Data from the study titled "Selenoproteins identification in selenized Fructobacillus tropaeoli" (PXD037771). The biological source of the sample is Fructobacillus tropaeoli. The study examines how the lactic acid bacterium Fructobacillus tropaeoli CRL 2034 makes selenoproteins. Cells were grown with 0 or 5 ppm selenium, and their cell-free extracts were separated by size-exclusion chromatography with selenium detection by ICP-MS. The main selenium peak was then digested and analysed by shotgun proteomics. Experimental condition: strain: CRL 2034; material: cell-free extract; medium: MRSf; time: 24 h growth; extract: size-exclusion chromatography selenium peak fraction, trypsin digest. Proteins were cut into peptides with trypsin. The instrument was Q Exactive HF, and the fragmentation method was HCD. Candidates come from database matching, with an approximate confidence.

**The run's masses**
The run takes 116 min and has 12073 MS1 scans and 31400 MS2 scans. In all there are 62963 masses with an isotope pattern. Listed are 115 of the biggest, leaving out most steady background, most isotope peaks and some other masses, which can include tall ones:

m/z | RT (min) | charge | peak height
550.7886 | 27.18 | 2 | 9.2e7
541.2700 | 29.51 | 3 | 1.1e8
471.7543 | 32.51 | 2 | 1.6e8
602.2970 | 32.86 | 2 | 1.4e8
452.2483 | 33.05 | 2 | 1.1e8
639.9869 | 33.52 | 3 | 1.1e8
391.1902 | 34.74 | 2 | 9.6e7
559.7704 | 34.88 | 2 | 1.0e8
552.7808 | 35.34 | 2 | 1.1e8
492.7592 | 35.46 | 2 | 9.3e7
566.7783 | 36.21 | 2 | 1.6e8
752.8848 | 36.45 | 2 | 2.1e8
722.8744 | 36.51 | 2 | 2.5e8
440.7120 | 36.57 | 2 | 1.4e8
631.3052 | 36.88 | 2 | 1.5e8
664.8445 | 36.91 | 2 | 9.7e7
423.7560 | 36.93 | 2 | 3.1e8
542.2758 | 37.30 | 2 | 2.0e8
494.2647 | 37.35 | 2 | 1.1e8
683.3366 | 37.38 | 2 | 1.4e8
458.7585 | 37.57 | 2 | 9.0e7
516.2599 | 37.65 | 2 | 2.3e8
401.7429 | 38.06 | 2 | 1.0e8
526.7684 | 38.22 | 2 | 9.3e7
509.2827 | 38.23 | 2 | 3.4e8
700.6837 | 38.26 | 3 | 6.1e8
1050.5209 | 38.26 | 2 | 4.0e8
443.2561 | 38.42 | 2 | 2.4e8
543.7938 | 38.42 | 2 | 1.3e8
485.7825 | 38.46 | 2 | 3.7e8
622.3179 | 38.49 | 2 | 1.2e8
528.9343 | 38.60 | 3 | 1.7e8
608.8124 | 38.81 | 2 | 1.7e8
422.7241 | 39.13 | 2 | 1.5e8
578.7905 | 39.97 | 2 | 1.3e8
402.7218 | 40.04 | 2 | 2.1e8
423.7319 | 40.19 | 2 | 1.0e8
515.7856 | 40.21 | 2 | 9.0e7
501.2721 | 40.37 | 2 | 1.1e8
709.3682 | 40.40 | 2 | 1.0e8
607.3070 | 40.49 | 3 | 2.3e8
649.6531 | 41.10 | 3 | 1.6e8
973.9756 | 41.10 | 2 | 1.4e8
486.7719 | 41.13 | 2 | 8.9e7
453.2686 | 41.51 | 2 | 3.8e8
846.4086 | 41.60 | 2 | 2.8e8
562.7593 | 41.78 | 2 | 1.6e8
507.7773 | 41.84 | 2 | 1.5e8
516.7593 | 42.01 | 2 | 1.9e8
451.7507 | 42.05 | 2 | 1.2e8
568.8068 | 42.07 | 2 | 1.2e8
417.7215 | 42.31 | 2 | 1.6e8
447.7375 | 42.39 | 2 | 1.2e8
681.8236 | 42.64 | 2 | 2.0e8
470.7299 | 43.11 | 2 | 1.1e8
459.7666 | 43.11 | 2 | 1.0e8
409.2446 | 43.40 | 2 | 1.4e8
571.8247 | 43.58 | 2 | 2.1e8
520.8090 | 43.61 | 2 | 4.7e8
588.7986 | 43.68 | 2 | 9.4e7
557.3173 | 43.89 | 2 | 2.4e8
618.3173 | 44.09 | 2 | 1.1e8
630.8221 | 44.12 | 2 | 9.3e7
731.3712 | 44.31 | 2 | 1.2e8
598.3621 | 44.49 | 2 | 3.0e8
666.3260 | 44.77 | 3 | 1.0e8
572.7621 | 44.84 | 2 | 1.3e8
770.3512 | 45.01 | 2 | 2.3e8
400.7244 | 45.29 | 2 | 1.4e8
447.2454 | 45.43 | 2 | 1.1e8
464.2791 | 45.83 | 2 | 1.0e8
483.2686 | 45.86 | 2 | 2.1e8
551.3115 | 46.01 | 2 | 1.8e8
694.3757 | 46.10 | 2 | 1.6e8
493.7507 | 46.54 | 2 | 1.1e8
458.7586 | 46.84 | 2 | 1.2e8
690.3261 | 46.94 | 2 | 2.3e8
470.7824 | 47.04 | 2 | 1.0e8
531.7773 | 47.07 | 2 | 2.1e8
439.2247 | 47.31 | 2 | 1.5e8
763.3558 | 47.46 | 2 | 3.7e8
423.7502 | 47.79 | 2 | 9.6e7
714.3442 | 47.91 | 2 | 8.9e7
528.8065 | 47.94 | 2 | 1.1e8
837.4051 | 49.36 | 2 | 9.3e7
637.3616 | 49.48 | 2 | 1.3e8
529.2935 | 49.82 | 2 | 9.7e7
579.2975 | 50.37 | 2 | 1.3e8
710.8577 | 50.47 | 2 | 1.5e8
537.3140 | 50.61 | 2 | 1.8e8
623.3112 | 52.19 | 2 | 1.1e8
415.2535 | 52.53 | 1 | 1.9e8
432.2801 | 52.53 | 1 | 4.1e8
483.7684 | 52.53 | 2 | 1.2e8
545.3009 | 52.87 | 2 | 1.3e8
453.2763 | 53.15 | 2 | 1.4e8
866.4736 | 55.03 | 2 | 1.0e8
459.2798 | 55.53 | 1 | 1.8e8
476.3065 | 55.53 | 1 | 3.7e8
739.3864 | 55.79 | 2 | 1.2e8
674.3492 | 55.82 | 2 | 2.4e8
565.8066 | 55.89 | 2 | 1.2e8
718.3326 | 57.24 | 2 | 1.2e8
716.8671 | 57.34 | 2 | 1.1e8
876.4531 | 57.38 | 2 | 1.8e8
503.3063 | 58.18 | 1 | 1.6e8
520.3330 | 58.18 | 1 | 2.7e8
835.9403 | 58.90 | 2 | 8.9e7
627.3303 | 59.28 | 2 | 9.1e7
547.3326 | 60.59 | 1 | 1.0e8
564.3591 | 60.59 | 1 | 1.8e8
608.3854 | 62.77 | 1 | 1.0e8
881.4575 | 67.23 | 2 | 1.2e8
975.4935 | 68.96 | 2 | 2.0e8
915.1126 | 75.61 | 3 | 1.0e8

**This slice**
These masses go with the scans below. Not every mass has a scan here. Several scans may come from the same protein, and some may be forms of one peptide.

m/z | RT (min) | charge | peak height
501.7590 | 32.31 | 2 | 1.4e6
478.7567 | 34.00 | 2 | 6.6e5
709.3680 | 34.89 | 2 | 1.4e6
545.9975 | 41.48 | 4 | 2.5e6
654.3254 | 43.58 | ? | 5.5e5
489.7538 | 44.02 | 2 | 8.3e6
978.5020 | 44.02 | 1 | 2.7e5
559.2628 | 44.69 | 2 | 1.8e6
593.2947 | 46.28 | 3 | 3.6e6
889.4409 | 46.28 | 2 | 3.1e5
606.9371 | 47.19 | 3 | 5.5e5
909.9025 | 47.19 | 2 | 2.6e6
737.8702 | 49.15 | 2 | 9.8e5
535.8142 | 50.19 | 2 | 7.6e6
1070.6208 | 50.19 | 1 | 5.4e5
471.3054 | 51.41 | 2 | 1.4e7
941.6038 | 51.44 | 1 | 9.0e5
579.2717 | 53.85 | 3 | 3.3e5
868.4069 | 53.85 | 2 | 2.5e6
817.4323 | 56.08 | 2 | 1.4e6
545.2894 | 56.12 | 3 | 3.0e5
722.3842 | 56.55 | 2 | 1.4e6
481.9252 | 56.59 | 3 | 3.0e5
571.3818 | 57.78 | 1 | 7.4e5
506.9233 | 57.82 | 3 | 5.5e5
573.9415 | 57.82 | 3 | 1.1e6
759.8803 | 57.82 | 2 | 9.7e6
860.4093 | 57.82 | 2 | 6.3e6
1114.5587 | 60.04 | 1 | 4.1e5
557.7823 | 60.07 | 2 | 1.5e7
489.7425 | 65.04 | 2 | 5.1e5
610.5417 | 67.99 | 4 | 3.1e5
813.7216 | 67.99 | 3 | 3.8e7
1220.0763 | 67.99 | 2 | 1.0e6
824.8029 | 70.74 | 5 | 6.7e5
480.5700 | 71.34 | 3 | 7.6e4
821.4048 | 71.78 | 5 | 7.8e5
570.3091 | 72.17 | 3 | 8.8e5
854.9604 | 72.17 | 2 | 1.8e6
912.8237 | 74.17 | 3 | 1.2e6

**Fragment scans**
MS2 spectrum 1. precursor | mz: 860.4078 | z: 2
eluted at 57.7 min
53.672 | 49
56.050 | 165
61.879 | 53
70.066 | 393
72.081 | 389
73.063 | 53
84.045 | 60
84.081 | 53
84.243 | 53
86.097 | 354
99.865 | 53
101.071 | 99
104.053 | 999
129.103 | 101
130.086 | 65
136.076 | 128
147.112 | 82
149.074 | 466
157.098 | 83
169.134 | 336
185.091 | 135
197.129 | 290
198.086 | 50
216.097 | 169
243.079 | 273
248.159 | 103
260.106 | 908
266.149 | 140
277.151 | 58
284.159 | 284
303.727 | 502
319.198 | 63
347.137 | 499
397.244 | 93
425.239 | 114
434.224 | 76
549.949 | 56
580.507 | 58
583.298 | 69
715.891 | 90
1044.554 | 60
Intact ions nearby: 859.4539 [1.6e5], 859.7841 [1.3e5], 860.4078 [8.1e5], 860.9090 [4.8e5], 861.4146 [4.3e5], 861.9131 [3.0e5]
Peptide candidates:
1. MQSPVLDALSDEDATK (0.90)
Protein: Thioredoxin (FTRO_0012760, A0A3F3HC46)
Marked peaks: y1 147.112 | y2 248.159 | y3 319.198 | y4 434.224 | b2 260.106 | b3 347.137 | y1-H2O 129.103 | y1-NH3 130.086 | b2-NH3 243.079 | int SP-CO 157.098 | int PV-CO 169.134 | int SP 185.091 | int PV 197.129 | int QS-H2O 198.086 | int QS 216.097 | int SPV-H2O 266.149 | int SPV 284.159 | int SPVL 397.244 | int PVLD 425.239 | immonium P 70.066 | immonium V 72.081 | immonium E-H2O 84.045 | immonium K-NH3 84.081 | immonium L/I 86.097 | immonium Q 101.071 | immonium M 104.053

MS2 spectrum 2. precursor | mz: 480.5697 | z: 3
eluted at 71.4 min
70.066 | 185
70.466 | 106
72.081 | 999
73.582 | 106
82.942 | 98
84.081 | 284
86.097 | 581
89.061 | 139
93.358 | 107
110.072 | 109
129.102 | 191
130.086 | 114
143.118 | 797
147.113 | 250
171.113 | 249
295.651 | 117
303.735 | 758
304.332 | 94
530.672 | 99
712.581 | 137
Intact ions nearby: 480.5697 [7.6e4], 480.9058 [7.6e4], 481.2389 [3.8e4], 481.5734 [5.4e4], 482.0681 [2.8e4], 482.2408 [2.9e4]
Peptide candidates: no peptide assigned

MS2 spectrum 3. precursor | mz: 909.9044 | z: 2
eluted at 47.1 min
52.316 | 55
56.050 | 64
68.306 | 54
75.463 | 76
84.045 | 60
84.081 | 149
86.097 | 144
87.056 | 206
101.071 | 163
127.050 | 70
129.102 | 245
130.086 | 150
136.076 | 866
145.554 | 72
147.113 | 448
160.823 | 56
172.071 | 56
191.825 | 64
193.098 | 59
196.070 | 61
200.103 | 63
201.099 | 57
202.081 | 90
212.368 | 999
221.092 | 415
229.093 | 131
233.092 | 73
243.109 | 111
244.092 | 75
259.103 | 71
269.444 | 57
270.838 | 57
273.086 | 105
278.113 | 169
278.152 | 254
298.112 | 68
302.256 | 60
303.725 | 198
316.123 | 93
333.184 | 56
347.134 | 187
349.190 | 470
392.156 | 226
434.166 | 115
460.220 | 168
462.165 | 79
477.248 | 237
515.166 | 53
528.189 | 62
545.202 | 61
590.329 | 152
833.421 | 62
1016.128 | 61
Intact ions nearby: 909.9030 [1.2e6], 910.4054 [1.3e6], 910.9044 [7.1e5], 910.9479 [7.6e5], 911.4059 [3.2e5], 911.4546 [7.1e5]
Peptide candidates:
1. YGGNSTDYQDQLQAMK (0.99)
Protein: LysM domain-containing protein (FTRO_0070560, A0A3F3HHD4)
Marked peaks: y1 147.113 | y2 278.152 | y3 349.190 | y4 477.248 | y5 590.329 | y7 833.421 | b2 221.092 | b3 278.113 | b4 392.156 | y1-H2O 129.102 | y1-NH3 130.086 | y4-NH3 460.220 | b5-NH3 462.165 | a2 193.098 | int GN 172.071 | int QA 200.103 | int NS 202.081 | int GGN 229.093 | int QD 244.092 | int GNS 259.103 | int GGNS 316.123 | immonium Q-NH3 84.045 | immonium K-NH3 84.081 | immonium L/I 86.097 | immonium N 87.056 | immonium Q 101.071 | immonium Y 136.076

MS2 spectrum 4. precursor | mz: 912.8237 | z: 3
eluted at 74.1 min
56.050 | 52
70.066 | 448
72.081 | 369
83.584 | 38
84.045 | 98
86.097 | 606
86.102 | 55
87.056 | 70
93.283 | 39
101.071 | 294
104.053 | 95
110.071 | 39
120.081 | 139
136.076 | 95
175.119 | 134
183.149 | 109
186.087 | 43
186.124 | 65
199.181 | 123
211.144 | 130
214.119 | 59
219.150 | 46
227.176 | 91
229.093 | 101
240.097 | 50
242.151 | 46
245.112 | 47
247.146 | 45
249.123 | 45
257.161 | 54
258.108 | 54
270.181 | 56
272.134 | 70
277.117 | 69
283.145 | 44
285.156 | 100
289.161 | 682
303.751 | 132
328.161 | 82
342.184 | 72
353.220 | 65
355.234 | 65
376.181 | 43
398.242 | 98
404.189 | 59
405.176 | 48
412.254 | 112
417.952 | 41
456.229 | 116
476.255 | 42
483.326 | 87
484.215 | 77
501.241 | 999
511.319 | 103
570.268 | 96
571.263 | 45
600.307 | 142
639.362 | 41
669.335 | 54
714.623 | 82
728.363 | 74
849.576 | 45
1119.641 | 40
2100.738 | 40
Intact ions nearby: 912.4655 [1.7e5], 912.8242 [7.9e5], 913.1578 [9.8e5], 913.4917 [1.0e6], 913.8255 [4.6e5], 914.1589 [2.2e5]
Peptide candidates:
1. LLQGVGAGVGLPLMNNVVFEQVPDNR (0.90)
Protein: MFS family (AraJ) (FTRO_0060400, A0A3F3H1Y2)
Marked peaks: y1 175.119 | y2 289.161 | y3 404.189 | y4 501.241 | y5 600.307 | y6 728.363 | b2 227.176 | b3 355.234 | b4 412.254 | b5 511.319 | y2-NH3 272.134 | y4-NH3 484.215 | a2 199.181 | a5 483.326 | int LP-CO 183.149 | int QG 186.087 | int NV-CO 186.124 | int LP 211.144 | int NV 214.119 | int VF-CO 219.150 | int NN 229.093 | int EQ-H2O 240.097 | int LQ 242.151 | int VF 247.146 | int FE-CO 249.123 | int EQ 258.108 | int VGL 270.181 | int FE 277.117 | int QGV 285.156 | int NNV 328.161 | int PLM 342.184 | int LQGV 398.242 | int FEQ 405.176 | int PLMN 456.229 | int PLMNN 570.268 | int PLMNNV 669.335 | immonium P 70.066 | immonium V 72.081 | immonium E-H2O 84.045 | immonium L/I 86.097 | immonium N 87.056 | immonium Q 101.071 | immonium M 104.053 | immonium F 120.081

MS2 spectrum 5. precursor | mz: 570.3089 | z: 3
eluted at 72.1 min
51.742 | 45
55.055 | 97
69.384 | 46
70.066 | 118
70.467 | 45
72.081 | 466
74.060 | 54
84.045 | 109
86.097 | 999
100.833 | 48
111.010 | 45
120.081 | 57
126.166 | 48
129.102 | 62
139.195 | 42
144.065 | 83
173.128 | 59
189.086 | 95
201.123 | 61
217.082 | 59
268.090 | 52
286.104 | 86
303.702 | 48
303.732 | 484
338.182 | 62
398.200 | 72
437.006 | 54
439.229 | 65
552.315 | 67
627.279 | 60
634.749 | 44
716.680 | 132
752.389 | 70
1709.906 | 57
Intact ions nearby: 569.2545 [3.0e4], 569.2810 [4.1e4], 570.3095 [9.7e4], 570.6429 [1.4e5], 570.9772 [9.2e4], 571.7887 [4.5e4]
Peptide candidates:
1. DTSLASGIVLAELTYR (0.90)
Protein: Amino acid ABC transporter permease (FTRO_0041740, A0A3F3HB76)
Marked peaks: y2 338.182 | y3 439.229 | y4 552.315 | y6 752.389 | b2 217.082 | b3-H2O 286.104 | a2 189.086 | int SL-CO 173.128 | int SL 201.123 | immonium V 72.081 | immonium T 74.060 | immonium E-H2O 84.045 | immonium L/I 86.097

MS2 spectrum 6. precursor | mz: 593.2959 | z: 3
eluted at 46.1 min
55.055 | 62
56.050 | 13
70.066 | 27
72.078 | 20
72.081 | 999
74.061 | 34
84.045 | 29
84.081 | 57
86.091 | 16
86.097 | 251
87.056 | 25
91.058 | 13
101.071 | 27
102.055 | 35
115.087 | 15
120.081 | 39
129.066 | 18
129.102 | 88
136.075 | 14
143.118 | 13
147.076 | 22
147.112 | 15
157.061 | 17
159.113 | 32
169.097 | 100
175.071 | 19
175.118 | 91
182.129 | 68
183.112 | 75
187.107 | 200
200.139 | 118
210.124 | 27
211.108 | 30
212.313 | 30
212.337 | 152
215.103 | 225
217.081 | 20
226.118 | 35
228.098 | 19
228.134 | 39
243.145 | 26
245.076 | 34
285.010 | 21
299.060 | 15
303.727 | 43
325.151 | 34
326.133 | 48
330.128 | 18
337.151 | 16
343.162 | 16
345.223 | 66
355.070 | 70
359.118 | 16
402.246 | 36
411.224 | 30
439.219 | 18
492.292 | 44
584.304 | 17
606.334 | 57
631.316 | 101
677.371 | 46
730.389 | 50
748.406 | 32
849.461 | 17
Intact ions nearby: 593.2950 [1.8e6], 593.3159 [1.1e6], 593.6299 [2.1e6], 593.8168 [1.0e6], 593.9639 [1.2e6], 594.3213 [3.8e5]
Peptide candidates:
1. VDVDENKETAANFGIR (0.99)
Protein: Thioredoxin (FTRO_0012760, A0A3F3HC46)
Marked peaks: y1 175.118 | y3 345.223 | y4 492.292 | y5 606.334 | y6 677.371 | y7 748.406 | y8 849.461 | b2 215.103 | a2 187.107 | int DE-CO 217.081 | int NK 243.145 | int DE 245.076 | int DVD 330.128 | int DEN 359.118 | immonium V 72.081 | immonium T 74.061 | immonium E-H2O 84.045 | immonium K-NH3 84.081 | immonium L/I 86.097 | immonium N 87.056 | immonium E 102.055 | immonium F 120.081

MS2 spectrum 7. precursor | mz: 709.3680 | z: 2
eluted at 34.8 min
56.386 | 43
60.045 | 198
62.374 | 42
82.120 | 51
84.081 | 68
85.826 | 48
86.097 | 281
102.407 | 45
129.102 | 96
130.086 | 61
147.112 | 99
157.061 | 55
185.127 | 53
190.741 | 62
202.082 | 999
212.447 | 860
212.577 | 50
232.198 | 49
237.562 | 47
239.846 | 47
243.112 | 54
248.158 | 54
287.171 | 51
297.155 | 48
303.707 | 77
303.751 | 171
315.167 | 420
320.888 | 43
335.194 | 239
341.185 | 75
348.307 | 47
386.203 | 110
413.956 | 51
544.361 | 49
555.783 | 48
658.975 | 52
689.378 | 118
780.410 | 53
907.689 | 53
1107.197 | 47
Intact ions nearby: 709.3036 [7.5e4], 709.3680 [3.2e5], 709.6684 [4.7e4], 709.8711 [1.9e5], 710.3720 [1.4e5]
Peptide candidates: no reliable match

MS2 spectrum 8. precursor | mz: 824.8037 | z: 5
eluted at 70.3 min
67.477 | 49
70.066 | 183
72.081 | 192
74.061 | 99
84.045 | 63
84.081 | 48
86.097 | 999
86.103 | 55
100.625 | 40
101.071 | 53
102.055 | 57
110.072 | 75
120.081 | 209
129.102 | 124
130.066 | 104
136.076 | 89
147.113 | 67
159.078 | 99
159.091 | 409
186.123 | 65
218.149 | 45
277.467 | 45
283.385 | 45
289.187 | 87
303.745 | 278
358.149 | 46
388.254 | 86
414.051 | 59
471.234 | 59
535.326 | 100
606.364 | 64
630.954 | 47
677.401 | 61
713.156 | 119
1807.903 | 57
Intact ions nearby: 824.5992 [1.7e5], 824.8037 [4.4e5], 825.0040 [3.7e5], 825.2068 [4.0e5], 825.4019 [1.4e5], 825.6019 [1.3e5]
Peptide candidates:
1. YGHLVIETWLSDEGTGKPGSINHISM[Oxidation]NTSDADAAFVAAK at M+1 (0.55)
Protein: Lactoylglutathione lyase-like protein (FTRO_0013530, A0A3F3GZ87), if the peptide is right
Marked peaks: y1 147.113 | y1(2+) 74.061 | y2 218.149 | y3 289.187 | y4 388.254 | y5 535.326 | y6 606.364 | y7 677.401 | b3 358.149 | b4 471.234 | y1-H2O 129.102 | int GT 159.078 | int GK 186.123 | immonium P 70.066 | immonium V 72.081 | immonium E-H2O 84.045 | immonium K-NH3 84.081 | immonium L/I 86.097 | immonium E 102.055 | immonium H 110.072 | immonium F 120.081 | immonium Y 136.076 | immonium W 159.091

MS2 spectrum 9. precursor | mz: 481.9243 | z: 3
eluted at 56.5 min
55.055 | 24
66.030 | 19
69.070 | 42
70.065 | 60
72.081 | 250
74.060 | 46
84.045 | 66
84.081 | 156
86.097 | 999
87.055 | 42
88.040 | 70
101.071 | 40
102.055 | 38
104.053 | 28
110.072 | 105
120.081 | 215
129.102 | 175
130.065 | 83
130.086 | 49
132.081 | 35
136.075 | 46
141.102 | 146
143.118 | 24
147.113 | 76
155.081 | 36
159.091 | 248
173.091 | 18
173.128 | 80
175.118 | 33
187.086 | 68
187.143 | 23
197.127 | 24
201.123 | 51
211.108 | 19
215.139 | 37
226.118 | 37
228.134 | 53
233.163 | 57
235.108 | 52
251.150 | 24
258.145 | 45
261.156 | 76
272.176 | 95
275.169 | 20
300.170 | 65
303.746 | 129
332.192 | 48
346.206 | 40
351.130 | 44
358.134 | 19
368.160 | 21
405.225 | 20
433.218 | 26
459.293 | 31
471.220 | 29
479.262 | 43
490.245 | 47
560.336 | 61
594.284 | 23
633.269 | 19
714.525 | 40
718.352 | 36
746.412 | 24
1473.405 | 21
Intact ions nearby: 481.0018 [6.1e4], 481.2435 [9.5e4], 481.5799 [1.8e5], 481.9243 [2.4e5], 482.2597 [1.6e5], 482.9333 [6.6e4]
Peptide candidates:
1. VQAGDNLWTLAQK (0.99)
Protein: LysM domain-containing protein (FTRO_0070560, A0A3F3HHD4)
Marked peaks: y1 147.113 | y1(2+) 74.060 | y2 275.169 | y3 346.206 | y4 459.293 | y5 560.336 | y6 746.412 | b2 228.134 | b5 471.220 | y1-H2O 129.102 | y1-NH3 130.086 | y2-NH3 258.145 | b2-NH3 211.108 | int TL-CO 187.143 | int TL-H2O 197.127 | int TL 215.139 | int LW-CO 272.176 | int LW 300.170 | int AGDN 358.134 | immonium V 72.081 | immonium Q-NH3 84.045 | immonium K-NH3 84.081 | immonium L/I 86.097 | immonium N 87.055 | immonium D 88.040 | immonium Q 101.071 | immonium W 159.091

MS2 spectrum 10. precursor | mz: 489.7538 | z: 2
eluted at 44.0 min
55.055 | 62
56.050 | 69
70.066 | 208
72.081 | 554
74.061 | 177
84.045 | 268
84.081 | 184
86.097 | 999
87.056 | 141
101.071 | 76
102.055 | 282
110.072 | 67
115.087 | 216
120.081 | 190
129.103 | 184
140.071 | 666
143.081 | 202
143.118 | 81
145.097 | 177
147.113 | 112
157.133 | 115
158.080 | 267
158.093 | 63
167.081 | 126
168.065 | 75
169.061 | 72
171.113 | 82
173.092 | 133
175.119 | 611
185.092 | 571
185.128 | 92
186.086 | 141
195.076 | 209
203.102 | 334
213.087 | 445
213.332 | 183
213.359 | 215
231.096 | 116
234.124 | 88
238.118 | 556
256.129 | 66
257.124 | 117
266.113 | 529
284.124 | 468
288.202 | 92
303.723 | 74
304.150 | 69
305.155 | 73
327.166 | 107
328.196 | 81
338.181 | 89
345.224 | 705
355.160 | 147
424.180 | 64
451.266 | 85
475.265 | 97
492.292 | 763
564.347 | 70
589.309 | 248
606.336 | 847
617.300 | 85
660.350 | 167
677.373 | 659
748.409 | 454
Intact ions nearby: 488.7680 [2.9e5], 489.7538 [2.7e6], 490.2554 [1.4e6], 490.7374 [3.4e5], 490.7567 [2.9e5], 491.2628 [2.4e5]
Against scan 6, this peptide measures about 799.37 Da lighter. The peaks in common include that scan's y1, y3, y4, y5, y6 and y7.
Peptide candidates:
1. ETAANFGIR (0.99)
Protein: Thioredoxin (FTRO_0012760, A0A3F3HC46)
Marked peaks: y1 175.119 | y2 288.202 | y3 345.224 | y4 492.292 | y5 606.336 | y6 677.373 | y7 748.409 | b2 231.096 | y1-NH3 158.093 | y3-NH3 328.196 | y4-NH3 475.265 | y5-NH3 589.309 | y6-NH3 660.350 | b2-H2O 213.087 | b3-H2O 284.124 | b4-H2O 355.160 | a1 102.055 | a2 203.102 | int AA-CO 115.087 | int AA 143.081 | int GI-CO 143.118 | int TA-CO 145.097 | int GI 171.113 | int TA 173.092 | int AN 186.086 | int AAN 257.124 | immonium T 74.061 | immonium E-H2O 84.045 | immonium L/I 86.097 | immonium N 87.056 | immonium F 120.081

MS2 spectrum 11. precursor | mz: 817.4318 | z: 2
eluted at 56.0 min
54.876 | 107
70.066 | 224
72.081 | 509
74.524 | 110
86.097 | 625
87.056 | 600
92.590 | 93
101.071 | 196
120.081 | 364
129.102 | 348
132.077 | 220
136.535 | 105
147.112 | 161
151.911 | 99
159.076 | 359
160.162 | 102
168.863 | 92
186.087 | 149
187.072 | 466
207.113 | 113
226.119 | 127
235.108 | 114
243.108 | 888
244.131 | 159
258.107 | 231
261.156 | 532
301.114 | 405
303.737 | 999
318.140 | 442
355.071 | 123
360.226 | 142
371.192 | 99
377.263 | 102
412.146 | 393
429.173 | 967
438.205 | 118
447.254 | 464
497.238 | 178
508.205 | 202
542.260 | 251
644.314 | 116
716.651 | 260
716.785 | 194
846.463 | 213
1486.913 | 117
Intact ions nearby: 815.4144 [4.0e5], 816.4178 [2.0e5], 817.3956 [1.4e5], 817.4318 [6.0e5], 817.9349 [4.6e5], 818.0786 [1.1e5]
Peptide candidates:
1. DANQIFVGQTLSVNK (0.99)
Protein: LysM domain-containing protein (FTRO_0070560, A0A3F3HHD4)
Marked peaks: y1 147.112 | y2 261.156 | y3 360.226 | y4 447.254 | y8 846.463 | b2 187.072 | b3 301.114 | b4 429.173 | b5 542.260 | y1-H2O 129.102 | y2-NH3 244.131 | b4-NH3 412.146 | a2 159.076 | int AN 186.087 | int NQ 243.108 | immonium V 72.081 | immonium L/I 86.097 | immonium N 87.056 | immonium Q 101.071 | immonium F 120.081

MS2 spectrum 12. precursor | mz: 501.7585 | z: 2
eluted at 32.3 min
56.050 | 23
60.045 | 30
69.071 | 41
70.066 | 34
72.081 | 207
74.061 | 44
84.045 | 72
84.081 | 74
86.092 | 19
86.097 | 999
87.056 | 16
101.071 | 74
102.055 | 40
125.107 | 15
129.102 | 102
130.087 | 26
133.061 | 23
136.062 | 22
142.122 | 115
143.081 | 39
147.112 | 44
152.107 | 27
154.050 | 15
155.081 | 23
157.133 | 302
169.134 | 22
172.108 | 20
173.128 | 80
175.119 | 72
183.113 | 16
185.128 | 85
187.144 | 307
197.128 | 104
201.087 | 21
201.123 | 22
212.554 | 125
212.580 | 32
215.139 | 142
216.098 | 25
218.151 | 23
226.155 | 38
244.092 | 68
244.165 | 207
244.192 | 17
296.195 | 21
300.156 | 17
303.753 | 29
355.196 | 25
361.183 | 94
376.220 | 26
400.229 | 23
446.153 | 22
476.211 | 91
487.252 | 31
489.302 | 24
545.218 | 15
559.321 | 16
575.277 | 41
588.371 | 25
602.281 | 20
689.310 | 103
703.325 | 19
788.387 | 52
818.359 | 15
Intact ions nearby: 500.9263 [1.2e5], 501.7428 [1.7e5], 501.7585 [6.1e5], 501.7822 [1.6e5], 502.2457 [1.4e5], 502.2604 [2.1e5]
Peptide candidates:
1. ITVSDNEPK (0.99)
Protein: histidine kinase (hpk3, A0A3F3H303)
Marked peaks: y1 147.112 | y2 244.165 | y4 487.252 | y5 602.281 | y6 689.310 | y7 788.387 | b2 215.139 | y1-H2O 129.102 | y1-NH3 130.087 | y2-H2O 226.155 | y3-H2O 355.196 | b2-H2O 197.128 | b3-H2O 296.195 | a2 187.144 | int TV-CO 173.128 | int TV-H2O 183.113 | int TV 201.123 | int NE-CO 216.098 | int NE 244.092 | int SDNE 446.153 | immonium S 60.045 | immonium P 70.066 | immonium V 72.081 | immonium T 74.061 | immonium E-H2O 84.045 | immonium K-NH3 84.081 | immonium L/I 86.097 | immonium N 87.056 | immonium E 102.055

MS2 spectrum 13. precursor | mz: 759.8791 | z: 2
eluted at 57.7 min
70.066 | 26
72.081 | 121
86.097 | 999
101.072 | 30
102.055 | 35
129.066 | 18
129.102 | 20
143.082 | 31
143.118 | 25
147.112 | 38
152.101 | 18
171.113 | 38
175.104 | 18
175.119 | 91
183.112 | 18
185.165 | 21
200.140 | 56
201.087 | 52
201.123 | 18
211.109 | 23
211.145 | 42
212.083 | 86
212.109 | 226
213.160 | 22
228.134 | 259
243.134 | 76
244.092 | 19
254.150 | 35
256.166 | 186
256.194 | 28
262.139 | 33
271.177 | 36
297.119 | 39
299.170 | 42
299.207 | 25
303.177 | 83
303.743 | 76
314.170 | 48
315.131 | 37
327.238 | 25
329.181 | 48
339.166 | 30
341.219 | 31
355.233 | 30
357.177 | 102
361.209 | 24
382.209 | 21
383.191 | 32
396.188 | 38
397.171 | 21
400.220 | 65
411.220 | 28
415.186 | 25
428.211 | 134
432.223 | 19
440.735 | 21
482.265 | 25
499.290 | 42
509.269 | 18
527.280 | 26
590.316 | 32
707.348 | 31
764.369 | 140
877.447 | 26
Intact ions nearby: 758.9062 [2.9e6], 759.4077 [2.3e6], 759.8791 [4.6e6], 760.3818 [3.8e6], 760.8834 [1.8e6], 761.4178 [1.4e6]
Peptide candidates:
1. GGLEAVDIGQFEGAR (0.99)
Protein: Amino acid ABC transporter permease (FTRO_0041740, A0A3F3HB76)
Marked peaks: y1 175.119 | y3 303.177 | y4 432.223 | y6 707.348 | y7 764.369 | y8 877.447 | b3 228.134 | b4 357.177 | b5 428.211 | b6 527.280 | b4-H2O 339.166 | b6-H2O 509.269 | a3 200.140 | a4 329.181 | a5 400.220 | a6 499.290 | int GA 129.066 | int GL-CO 143.118 | int GL 171.113 | int EA 201.087 | int LE 243.134 | int IGQ 299.170 | int LEA 314.170 | immonium V 72.081 | immonium L/I 86.097 | immonium Q 101.072 | immonium E 102.055
Likely also present: AAIVQLEAMGATVDK, charge 2, m/z 758.91; its peaks: b2 143.082 | y1 147.112 | b3 256.166 | y2 262.139 | b4 355.233 | y3 361.209 | y6 590.316

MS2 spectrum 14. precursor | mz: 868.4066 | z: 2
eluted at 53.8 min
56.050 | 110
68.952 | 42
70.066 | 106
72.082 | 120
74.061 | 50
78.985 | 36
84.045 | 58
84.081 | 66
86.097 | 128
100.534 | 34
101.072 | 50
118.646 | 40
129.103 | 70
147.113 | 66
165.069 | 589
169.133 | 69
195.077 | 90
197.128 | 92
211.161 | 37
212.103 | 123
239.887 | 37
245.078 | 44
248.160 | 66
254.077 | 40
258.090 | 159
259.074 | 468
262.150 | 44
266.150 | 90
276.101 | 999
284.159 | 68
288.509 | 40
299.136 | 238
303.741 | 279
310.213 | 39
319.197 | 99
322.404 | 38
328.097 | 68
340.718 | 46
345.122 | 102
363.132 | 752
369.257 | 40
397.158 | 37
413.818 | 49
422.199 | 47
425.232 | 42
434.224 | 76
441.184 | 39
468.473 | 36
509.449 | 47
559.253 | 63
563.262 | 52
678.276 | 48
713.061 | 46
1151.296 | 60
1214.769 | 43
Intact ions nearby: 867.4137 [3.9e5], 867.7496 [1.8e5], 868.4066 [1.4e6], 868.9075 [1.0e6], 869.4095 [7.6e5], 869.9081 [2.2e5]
Compared with scan 1, this peptide measures about 16.00 Da heavier. The peaks in common include scan 1's y1, y2, y3 and y4. Moved by the same mass: that scan's b2 to 276.101, b3 to 363.132.
Peptide candidates:
1. M[Oxidation]QSPVLDALSDEDATK (0.99)
Protein: Thioredoxin (FTRO_0012760, A0A3F3HC46)
Marked peaks: y1 147.113 | y2 248.160 | y3 319.197 | y4 434.224 | y5 563.262 | b2 276.101 | b3 363.132 | b5 559.253 | y1-H2O 129.103 | b2-CH4SO 212.103 | b2-H2O 258.090 | b2-NH3 259.074 | b3-CH4SO 299.136 | b3-H2O 345.122 | int PV-CO 169.133 | int PV 197.128 | int DE 245.078 | int SPV-H2O 266.150 | int SPV 284.159 | int PVL 310.213 | immonium P 70.066 | immonium V 72.082 | immonium T 74.061 | immonium E-H2O 84.045 | immonium K-NH3 84.081 | immonium L/I 86.097 | immonium Q 101.072

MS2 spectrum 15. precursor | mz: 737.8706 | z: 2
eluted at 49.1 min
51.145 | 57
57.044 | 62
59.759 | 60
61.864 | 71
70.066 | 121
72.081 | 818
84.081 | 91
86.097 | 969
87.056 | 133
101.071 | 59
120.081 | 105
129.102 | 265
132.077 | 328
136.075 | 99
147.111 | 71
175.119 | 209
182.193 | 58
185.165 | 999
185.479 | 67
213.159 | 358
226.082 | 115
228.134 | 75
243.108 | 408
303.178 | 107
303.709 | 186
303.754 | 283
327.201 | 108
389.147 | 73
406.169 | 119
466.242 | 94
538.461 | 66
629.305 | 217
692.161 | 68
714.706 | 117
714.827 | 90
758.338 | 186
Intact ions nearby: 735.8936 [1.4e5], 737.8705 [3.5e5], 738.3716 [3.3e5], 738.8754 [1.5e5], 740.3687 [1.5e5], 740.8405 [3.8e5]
Peptide candidates:
1. VINQYVEYYQR (0.99)
Protein: histidine kinase (hpk3, A0A3F3H303)
Marked peaks: y1 175.119 | y2 303.178 | y3 466.242 | y4 629.305 | y5 758.338 | b2 213.159 | b3 327.201 | a2 185.165 | int IN 228.134 | int NQ 243.108 | int NQY 406.169 | immonium V 72.081 | immonium L/I 86.097 | immonium N 87.056 | immonium Q 101.071 | immonium Y 136.075

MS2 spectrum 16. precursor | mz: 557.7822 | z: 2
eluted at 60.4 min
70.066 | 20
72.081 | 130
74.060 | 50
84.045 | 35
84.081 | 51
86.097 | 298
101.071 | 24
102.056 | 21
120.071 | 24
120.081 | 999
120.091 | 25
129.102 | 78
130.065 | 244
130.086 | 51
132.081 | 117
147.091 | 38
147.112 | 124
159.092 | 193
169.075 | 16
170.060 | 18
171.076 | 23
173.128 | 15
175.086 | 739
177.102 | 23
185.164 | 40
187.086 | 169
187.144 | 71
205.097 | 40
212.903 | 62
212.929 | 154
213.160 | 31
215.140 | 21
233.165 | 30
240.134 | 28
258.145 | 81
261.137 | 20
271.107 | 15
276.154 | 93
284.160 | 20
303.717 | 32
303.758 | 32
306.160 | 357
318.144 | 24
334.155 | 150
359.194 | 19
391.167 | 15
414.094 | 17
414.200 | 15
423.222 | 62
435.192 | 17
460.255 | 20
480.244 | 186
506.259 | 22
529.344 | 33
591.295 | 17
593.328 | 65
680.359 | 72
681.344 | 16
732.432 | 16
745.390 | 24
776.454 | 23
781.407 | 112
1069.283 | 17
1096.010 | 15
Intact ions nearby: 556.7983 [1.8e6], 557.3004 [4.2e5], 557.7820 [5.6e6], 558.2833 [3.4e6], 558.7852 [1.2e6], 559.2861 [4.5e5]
Peptide candidates:
1. FWTSIGFEK (0.99)
Protein: Lactoylglutathione lyase-like protein (FTRO_0013530, A0A3F3GZ87)
Marked peaks: y1 147.112 | y2 276.154 | y3 423.222 | y4 480.244 | y5 593.328 | y6 680.359 | y7 781.407 | b2 334.155 | y1-H2O 129.102 | y1-NH3 130.086 | y2-H2O 258.145 | a2 306.160 | int GF-CO 177.102 | int GF 205.097 | int TSIG 359.194 | immonium T 74.060 | immonium E-H2O 84.045 | immonium K-NH3 84.081 | immonium L/I 86.097 | immonium E 102.056 | immonium F 120.081 | immonium W 159.092

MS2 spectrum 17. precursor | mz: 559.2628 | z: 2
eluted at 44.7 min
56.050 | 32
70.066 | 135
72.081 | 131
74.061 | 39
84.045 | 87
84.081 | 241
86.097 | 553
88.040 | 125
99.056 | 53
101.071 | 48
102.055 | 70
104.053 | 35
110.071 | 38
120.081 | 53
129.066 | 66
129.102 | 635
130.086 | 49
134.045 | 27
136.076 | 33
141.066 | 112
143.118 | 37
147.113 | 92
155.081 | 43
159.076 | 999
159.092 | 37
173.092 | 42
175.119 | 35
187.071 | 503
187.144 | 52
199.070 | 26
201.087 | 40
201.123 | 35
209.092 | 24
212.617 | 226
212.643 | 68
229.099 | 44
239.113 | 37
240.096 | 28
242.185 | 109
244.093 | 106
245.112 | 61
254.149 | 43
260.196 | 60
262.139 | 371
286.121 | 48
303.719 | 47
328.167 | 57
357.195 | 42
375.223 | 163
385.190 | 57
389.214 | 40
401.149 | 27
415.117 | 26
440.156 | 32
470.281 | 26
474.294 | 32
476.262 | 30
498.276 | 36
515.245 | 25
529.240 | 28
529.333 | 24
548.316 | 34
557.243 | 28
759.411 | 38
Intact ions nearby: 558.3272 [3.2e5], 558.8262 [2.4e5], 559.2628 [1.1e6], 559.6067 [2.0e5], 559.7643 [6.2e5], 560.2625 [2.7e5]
Peptide candidates:
1. DAGDGPMVIKD (0.99)
Protein: MFS family (AraJ) (FTRO_0060400, A0A3F3H1Y2)
Marked peaks: y1 134.045 | y2 262.139 | y3 375.223 | y4 474.294 | y7 759.411 | b2 187.071 | b3 244.093 | y2-NH3 245.112 | a1 88.040 | a2 159.076 | int AG-CO 101.071 | int AG 129.066 | int GP 155.081 | int PM 229.099 | int IK 242.185 | int GPM 286.121 | int PMV 328.167 | int GPMV 385.190 | int DGPM 401.149 | immonium P 70.066 | immonium V 72.081 | immonium K-NH3 84.081 | immonium L/I 86.097 | immonium M 104.053

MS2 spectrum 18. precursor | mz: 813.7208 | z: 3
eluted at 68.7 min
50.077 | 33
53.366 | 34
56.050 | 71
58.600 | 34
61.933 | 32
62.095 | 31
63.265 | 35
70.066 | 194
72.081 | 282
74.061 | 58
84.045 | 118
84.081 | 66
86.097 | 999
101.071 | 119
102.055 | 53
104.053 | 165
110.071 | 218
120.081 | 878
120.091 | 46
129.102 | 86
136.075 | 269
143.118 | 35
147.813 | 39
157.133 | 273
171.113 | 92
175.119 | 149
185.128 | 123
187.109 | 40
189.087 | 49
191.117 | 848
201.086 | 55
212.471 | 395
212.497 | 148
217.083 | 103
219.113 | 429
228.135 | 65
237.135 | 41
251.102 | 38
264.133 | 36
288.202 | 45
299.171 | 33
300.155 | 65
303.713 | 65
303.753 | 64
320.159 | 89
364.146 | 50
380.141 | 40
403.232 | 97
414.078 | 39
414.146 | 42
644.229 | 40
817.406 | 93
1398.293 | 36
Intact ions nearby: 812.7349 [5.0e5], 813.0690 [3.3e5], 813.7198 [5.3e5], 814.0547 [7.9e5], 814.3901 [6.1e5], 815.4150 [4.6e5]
Peptide candidates:
1. AFTDYFDDIQHVGIPTTDLDR (0.90)
Protein: Lactoylglutathione lyase-like protein (FTRO_0013530, A0A3F3GZ87)
Marked peaks: y1 175.119 | y3 403.232 | y7 817.406 | b2 219.113 | b3 320.159 | a2 191.117 | int GI-CO 143.118 | int GI 171.113 | int TD-CO 189.087 | int TD 217.083 | int HV 237.135 | int PTT 300.155 | immonium P 70.066 | immonium V 72.081 | immonium T 74.061 | immonium Q-NH3 84.045 | immonium L/I 86.097 | immonium Q 101.071 | immonium H 110.071 | immonium F 120.081 | immonium Y 136.075

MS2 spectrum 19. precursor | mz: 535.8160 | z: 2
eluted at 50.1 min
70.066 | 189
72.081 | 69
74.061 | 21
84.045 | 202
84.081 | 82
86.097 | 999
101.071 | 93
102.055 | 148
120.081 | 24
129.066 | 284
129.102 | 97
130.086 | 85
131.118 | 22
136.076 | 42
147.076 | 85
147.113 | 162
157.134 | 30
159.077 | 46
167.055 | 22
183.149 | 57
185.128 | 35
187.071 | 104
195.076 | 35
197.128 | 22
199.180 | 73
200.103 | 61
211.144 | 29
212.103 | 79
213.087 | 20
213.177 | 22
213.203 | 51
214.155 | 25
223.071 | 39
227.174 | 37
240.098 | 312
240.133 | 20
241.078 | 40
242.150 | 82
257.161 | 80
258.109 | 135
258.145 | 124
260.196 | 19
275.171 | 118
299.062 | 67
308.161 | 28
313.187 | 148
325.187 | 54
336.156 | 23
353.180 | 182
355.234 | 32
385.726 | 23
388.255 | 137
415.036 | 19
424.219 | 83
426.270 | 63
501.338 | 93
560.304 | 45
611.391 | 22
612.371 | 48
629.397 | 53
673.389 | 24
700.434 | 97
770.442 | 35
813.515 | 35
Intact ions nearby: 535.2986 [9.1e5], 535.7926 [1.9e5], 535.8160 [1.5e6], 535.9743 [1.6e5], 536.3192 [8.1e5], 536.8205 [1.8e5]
Peptide candidates:
1. EQLAQILQK (0.99)
Protein: Thioredoxin (FTRO_0012760, A0A3F3HC46)
Marked peaks: y1 147.113 | y2 275.171 | y3 388.255 | y4 501.338 | y5 629.397 | y6 700.434 | y7 813.515 | b2 258.109 | y1-H2O 129.102 | y1-NH3 130.086 | y2-H2O 257.161 | y2-NH3 258.145 | y5-NH3 612.371 | b2-H2O 240.098 | b3-H2O 353.180 | b4-H2O 424.219 | a1 102.055 | int LA-CO 157.134 | int LA 185.128 | int IL-CO 199.180 | int AQ 200.103 | int QL-CO 214.155 | int IL 227.174 | int QL 242.150 | int QLA 313.187 | int QIL 355.234 | int LAQI 426.270 | immonium E-H2O 84.045 | immonium K-NH3 84.081 | immonium L/I 86.097 | immonium Q 101.071

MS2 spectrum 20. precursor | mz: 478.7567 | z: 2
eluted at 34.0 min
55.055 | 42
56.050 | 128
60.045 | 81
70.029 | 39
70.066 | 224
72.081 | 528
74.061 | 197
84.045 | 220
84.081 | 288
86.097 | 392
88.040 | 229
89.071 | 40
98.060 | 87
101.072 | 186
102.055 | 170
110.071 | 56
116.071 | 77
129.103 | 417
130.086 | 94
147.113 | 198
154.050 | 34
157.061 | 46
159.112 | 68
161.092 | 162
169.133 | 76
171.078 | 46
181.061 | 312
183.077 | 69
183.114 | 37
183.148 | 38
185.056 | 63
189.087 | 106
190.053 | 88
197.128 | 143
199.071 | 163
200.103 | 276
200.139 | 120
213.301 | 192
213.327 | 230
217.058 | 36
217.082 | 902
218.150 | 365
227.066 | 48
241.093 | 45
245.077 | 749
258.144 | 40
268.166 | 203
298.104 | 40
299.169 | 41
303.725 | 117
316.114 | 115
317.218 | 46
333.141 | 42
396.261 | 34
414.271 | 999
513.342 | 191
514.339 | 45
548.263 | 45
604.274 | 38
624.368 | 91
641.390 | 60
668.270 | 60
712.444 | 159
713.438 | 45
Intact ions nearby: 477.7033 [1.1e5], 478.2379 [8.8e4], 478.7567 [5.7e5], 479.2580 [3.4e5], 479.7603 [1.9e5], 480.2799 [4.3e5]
Peptide candidates:
1. DEAQVPVAK (0.99)
Protein: N5-carboxyaminoimidazole ribonucleotide synthase (purK, A0A3F3H3B2)
Marked peaks: y1 147.113 | y2 218.150 | y3 317.218 | y4 414.271 | y5 513.342 | b2 245.077 | b3 316.114 | y1-H2O 129.103 | y1-NH3 130.086 | y2-H2O 200.139 | y4-H2O 396.261 | y6-NH3 624.368 | b2-H2O 227.066 | b3-H2O 298.104 | a1 88.040 | a2 217.082 | int VP-CO 169.133 | int VP 197.128 | int AQ 200.103 | int PVA 268.166 | int AQV 299.169 | immonium P 70.066 | immonium V 72.081 | immonium E-H2O 84.045 | immonium K-NH3 84.081 | immonium Q 101.072 | immonium E 102.055

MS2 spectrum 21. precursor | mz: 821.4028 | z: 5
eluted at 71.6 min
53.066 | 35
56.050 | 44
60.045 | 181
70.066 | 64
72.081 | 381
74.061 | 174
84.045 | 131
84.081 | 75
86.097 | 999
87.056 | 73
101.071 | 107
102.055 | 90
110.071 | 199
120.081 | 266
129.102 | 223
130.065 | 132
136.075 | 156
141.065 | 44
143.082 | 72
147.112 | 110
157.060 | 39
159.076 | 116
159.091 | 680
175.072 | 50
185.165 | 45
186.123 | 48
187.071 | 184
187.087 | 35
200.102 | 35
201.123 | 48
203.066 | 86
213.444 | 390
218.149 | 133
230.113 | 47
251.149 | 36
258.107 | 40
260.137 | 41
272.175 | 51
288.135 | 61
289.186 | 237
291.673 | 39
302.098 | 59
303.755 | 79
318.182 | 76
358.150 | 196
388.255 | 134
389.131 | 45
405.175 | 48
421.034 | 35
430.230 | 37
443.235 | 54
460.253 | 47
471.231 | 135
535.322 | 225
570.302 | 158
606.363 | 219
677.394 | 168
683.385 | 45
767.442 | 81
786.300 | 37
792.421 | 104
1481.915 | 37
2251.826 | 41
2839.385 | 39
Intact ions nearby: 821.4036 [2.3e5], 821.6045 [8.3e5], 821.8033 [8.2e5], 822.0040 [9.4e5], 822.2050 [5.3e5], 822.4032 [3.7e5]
Peptide candidates:
1. YGHLVIETWLSDEGTGKPGSINHISMNTSDADAAFVAAK (0.90)
Protein: Lactoylglutathione lyase-like protein (FTRO_0013530, A0A3F3GZ87)
Marked peaks: y1 147.112 | y1(2+) 74.061 | y2 218.149 | y3 289.186 | y4 388.255 | y5 535.322 | y6 606.363 | y7 677.394 | y8 792.421 | b3 358.150 | b4 471.231 | b5 570.302 | b6 683.385 | y1-H2O 129.102 | y2-NH3 201.123 | int GT-H2O 141.065 | int AA 143.082 | int GT 159.076 | int SD-CO 175.072 | int GK 186.123 | int EG 187.071 | int SD 203.066 | int HL 251.149 | int ADA 258.107 | int TW-CO 260.137 | int TW 288.135 | int DEG 302.098 | int AFV 318.182 | int SDEG 389.131 | int DAAF 405.175 | immonium S 60.045 | immonium P 70.066 | immonium V 72.081 | immonium E-H2O 84.045 | immonium K-NH3 84.081 | immonium L/I 86.097 | immonium N 87.056 | immonium E 102.055 | immonium H 110.071 | immonium F 120.081 | immonium Y 136.075 | immonium W 159.091

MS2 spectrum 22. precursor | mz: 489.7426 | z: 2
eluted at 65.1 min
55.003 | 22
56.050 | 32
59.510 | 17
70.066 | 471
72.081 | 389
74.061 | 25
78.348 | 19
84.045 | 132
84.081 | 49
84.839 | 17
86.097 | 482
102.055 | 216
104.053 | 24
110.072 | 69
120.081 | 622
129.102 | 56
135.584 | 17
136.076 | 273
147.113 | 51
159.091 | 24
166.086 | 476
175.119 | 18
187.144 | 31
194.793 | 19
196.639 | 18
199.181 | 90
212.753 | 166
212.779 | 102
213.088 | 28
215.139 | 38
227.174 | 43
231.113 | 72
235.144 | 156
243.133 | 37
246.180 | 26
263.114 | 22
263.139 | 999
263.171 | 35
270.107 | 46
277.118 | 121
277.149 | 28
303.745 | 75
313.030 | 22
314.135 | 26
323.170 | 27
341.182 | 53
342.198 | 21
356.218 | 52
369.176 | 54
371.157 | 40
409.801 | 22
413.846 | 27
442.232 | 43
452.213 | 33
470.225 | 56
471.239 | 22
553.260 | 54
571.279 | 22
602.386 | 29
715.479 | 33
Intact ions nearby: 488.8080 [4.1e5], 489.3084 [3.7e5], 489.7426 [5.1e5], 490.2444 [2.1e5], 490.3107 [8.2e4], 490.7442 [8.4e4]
Peptide candidates:
1. TPDGVTLEF (0.98)
Protein: Lactoylglutathione lyase-like protein (FTRO_0013530, A0A3F3GZ87)
Marked peaks: y1 166.086 | b3 314.135 | b4 371.157 | b5 470.225 | b6 571.279 | y2-H2O 277.118 | b5-H2O 452.213 | b6-H2O 553.260 | a1 74.061 | a5 442.232 | int TL-CO 187.144 | int PD 213.088 | int TL 215.139 | int LE 243.133 | int PDG 270.107 | int PDGV 369.176 | immonium P 70.066 | immonium V 72.081 | immonium E-H2O 84.045 | immonium L/I 86.097 | immonium E 102.055 | immonium F 120.081

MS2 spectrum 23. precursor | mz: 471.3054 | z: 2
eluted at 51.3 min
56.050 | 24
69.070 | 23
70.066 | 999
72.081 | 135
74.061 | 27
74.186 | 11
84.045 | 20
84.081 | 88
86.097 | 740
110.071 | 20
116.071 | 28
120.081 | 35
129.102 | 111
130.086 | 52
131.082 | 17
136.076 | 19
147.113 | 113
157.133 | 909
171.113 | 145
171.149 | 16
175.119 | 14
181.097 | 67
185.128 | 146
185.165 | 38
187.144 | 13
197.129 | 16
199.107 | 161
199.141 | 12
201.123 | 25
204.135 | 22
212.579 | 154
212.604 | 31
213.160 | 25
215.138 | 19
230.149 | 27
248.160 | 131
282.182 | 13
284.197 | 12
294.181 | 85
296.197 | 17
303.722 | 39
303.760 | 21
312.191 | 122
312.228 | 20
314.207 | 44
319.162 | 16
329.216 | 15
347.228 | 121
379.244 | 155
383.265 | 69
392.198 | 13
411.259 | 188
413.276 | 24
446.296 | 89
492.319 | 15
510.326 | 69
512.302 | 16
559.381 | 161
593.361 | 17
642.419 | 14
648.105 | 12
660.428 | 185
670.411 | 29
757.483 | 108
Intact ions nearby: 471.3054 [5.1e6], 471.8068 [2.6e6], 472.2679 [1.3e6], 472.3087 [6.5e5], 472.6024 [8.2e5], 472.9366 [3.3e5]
Peptide candidates:
1. AIPTLVVTK (0.99)
Protein: Thioredoxin (FTRO_0012760, A0A3F3HC46)
Marked peaks: y1 147.113 | y2 248.160 | y3 347.228 | y4 446.296 | y5 559.381 | y6 660.428 | y7 757.483 | y7(2+) 379.244 | b2 185.128 | b3 282.182 | y1-H2O 129.102 | y1-NH3 130.086 | y2-H2O 230.149 | y3-H2O 329.216 | y4-NH3(2+) 215.138 | y6-H2O 642.419 | a2 157.133 | int PT-CO 171.113 | int PT-H2O 181.097 | int LV-CO 185.165 | int PT 199.107 | int VT 201.123 | int LV 213.160 | int IPT-H2O 294.181 | int TLV-H2O 296.197 | int IPT 312.191 | int LVV 312.228 | int TLV 314.207 | int PTLV 411.259 | int TLVV 413.276 | int PTLVV 510.326 | immonium P 70.066 | immonium V 72.081 | immonium T 74.061 | immonium K-NH3 84.081 | immonium L/I 86.097

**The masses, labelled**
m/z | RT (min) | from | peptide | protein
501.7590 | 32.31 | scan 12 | ITVSDNEPK | hpk3
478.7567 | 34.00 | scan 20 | DEAQVPVAK | purK
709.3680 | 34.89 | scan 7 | unlabelled | -
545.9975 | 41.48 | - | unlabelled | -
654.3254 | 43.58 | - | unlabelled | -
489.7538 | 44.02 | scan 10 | ETAANFGIR | Thioredoxin (A0A3F3HC46)
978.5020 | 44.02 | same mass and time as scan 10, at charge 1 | ETAANFGIR | Thioredoxin (A0A3F3HC46)
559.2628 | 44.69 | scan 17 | DAGDGPMVIKD | MFS family (AraJ) (A0A3F3H1Y2)
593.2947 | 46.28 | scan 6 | VDVDENKETAANFGIR | Thioredoxin (A0A3F3HC46)
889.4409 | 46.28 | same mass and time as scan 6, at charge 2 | VDVDENKETAANFGIR | Thioredoxin (A0A3F3HC46)
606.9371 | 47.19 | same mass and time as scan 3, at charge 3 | YGGNSTDYQDQLQAMK | LysM domain-containing protein (A0A3F3HHD4)
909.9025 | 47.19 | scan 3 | YGGNSTDYQDQLQAMK | LysM domain-containing protein (A0A3F3HHD4)
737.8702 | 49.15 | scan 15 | VINQYVEYYQR | hpk3
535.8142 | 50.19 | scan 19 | EQLAQILQK | Thioredoxin (A0A3F3HC46)
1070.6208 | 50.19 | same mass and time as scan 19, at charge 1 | EQLAQILQK | Thioredoxin (A0A3F3HC46)
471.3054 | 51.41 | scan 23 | AIPTLVVTK | Thioredoxin (A0A3F3HC46)
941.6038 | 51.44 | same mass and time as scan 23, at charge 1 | AIPTLVVTK | Thioredoxin (A0A3F3HC46)
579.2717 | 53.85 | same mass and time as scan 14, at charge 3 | M[Oxidation]QSPVLDALSDEDATK | Thioredoxin (A0A3F3HC46)
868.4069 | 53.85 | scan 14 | M[Oxidation]QSPVLDALSDEDATK | Thioredoxin (A0A3F3HC46)
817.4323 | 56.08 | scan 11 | DANQIFVGQTLSVNK | LysM domain-containing protein (A0A3F3HHD4)
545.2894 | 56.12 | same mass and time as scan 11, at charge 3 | DANQIFVGQTLSVNK | LysM domain-containing protein (A0A3F3HHD4)
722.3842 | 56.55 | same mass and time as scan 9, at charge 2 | VQAGDNLWTLAQK | LysM domain-containing protein (A0A3F3HHD4)
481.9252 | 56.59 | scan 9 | VQAGDNLWTLAQK | LysM domain-containing protein (A0A3F3HHD4)
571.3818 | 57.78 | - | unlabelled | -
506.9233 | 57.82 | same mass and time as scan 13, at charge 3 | GGLEAVDIGQFEGAR | Amino acid ABC transporter permease (A0A3F3HB76)
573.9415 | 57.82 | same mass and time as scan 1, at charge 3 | MQSPVLDALSDEDATK | Thioredoxin (A0A3F3HC46)
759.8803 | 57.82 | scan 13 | GGLEAVDIGQFEGAR | Amino acid ABC transporter permease (A0A3F3HB76)
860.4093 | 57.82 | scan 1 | MQSPVLDALSDEDATK | Thioredoxin (A0A3F3HC46)
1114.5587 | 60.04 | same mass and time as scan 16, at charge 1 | FWTSIGFEK | Lactoylglutathione lyase-like protein (A0A3F3GZ87)
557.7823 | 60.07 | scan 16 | FWTSIGFEK | Lactoylglutathione lyase-like protein (A0A3F3GZ87)
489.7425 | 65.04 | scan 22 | TPDGVTLEF | Lactoylglutathione lyase-like protein (A0A3F3GZ87)
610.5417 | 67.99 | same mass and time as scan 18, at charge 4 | AFTDYFDDIQHVGIPTTDLDR | Lactoylglutathione lyase-like protein (A0A3F3GZ87)
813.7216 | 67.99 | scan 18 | AFTDYFDDIQHVGIPTTDLDR | Lactoylglutathione lyase-like protein (A0A3F3GZ87)
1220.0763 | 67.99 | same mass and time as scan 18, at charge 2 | AFTDYFDDIQHVGIPTTDLDR | Lactoylglutathione lyase-like protein (A0A3F3GZ87)
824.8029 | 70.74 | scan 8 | YGHLVIETWLSDEGTGKPGSINHISM[Oxidation]NTSDADAAFVAAK at M+1 (uncertain) | Lactoylglutathione lyase-like protein (A0A3F3GZ87), if the peptide is right
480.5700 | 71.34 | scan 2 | unlabelled | -
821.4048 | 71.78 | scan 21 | YGHLVIETWLSDEGTGKPGSINHISMNTSDADAAFVAAK | Lactoylglutathione lyase-like protein (A0A3F3GZ87)
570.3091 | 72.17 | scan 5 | DTSLASGIVLAELTYR | Amino acid ABC transporter permease (A0A3F3HB76)
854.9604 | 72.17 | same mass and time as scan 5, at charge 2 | DTSLASGIVLAELTYR | Amino acid ABC transporter permease (A0A3F3HB76)
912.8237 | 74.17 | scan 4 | LLQGVGAGVGLPLMNNVVFEQVPDNR | MFS family (AraJ) (A0A3F3H1Y2)

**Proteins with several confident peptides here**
- Scans 1, 6, 10, 14, 19 and 23: 5 peptides of Thioredoxin (FTRO_0012760, A0A3F3HC46). These scans cover residues 34-49, 56-80 and 95-103 of its 105 residues.
- Scans 3, 9 and 11: 3 peptides of LysM domain-containing protein (FTRO_0070560, A0A3F3HHD4). These scans cover residues 97-109, 125-139 and 307-322 of its 345 residues.
- Scans 4 and 17: 2 peptides of MFS family (AraJ) (FTRO_0060400, A0A3F3H1Y2). These scans cover residues 108-133 and 456-466 of its 466 residues.
- Scans 5 and 13: 2 peptides of Amino acid ABC transporter permease (FTRO_0041740, A0A3F3HB76). These scans cover residues 110-124 and 160-175 of its 217 residues.
- Scans 12 and 15: 2 peptides of histidine kinase (hpk3, A0A3F3H303). These scans cover residues 47-57 and 420-428 of its 438 residues.
- Scans 16, 18, 21 and 22: 4 peptides of Lactoylglutathione lyase-like protein (FTRO_0013530, A0A3F3GZ87). These scans cover residues 2-22, 26-34, 49-87 and 115-123 of its 129 residues. Scan 8 may belong here too.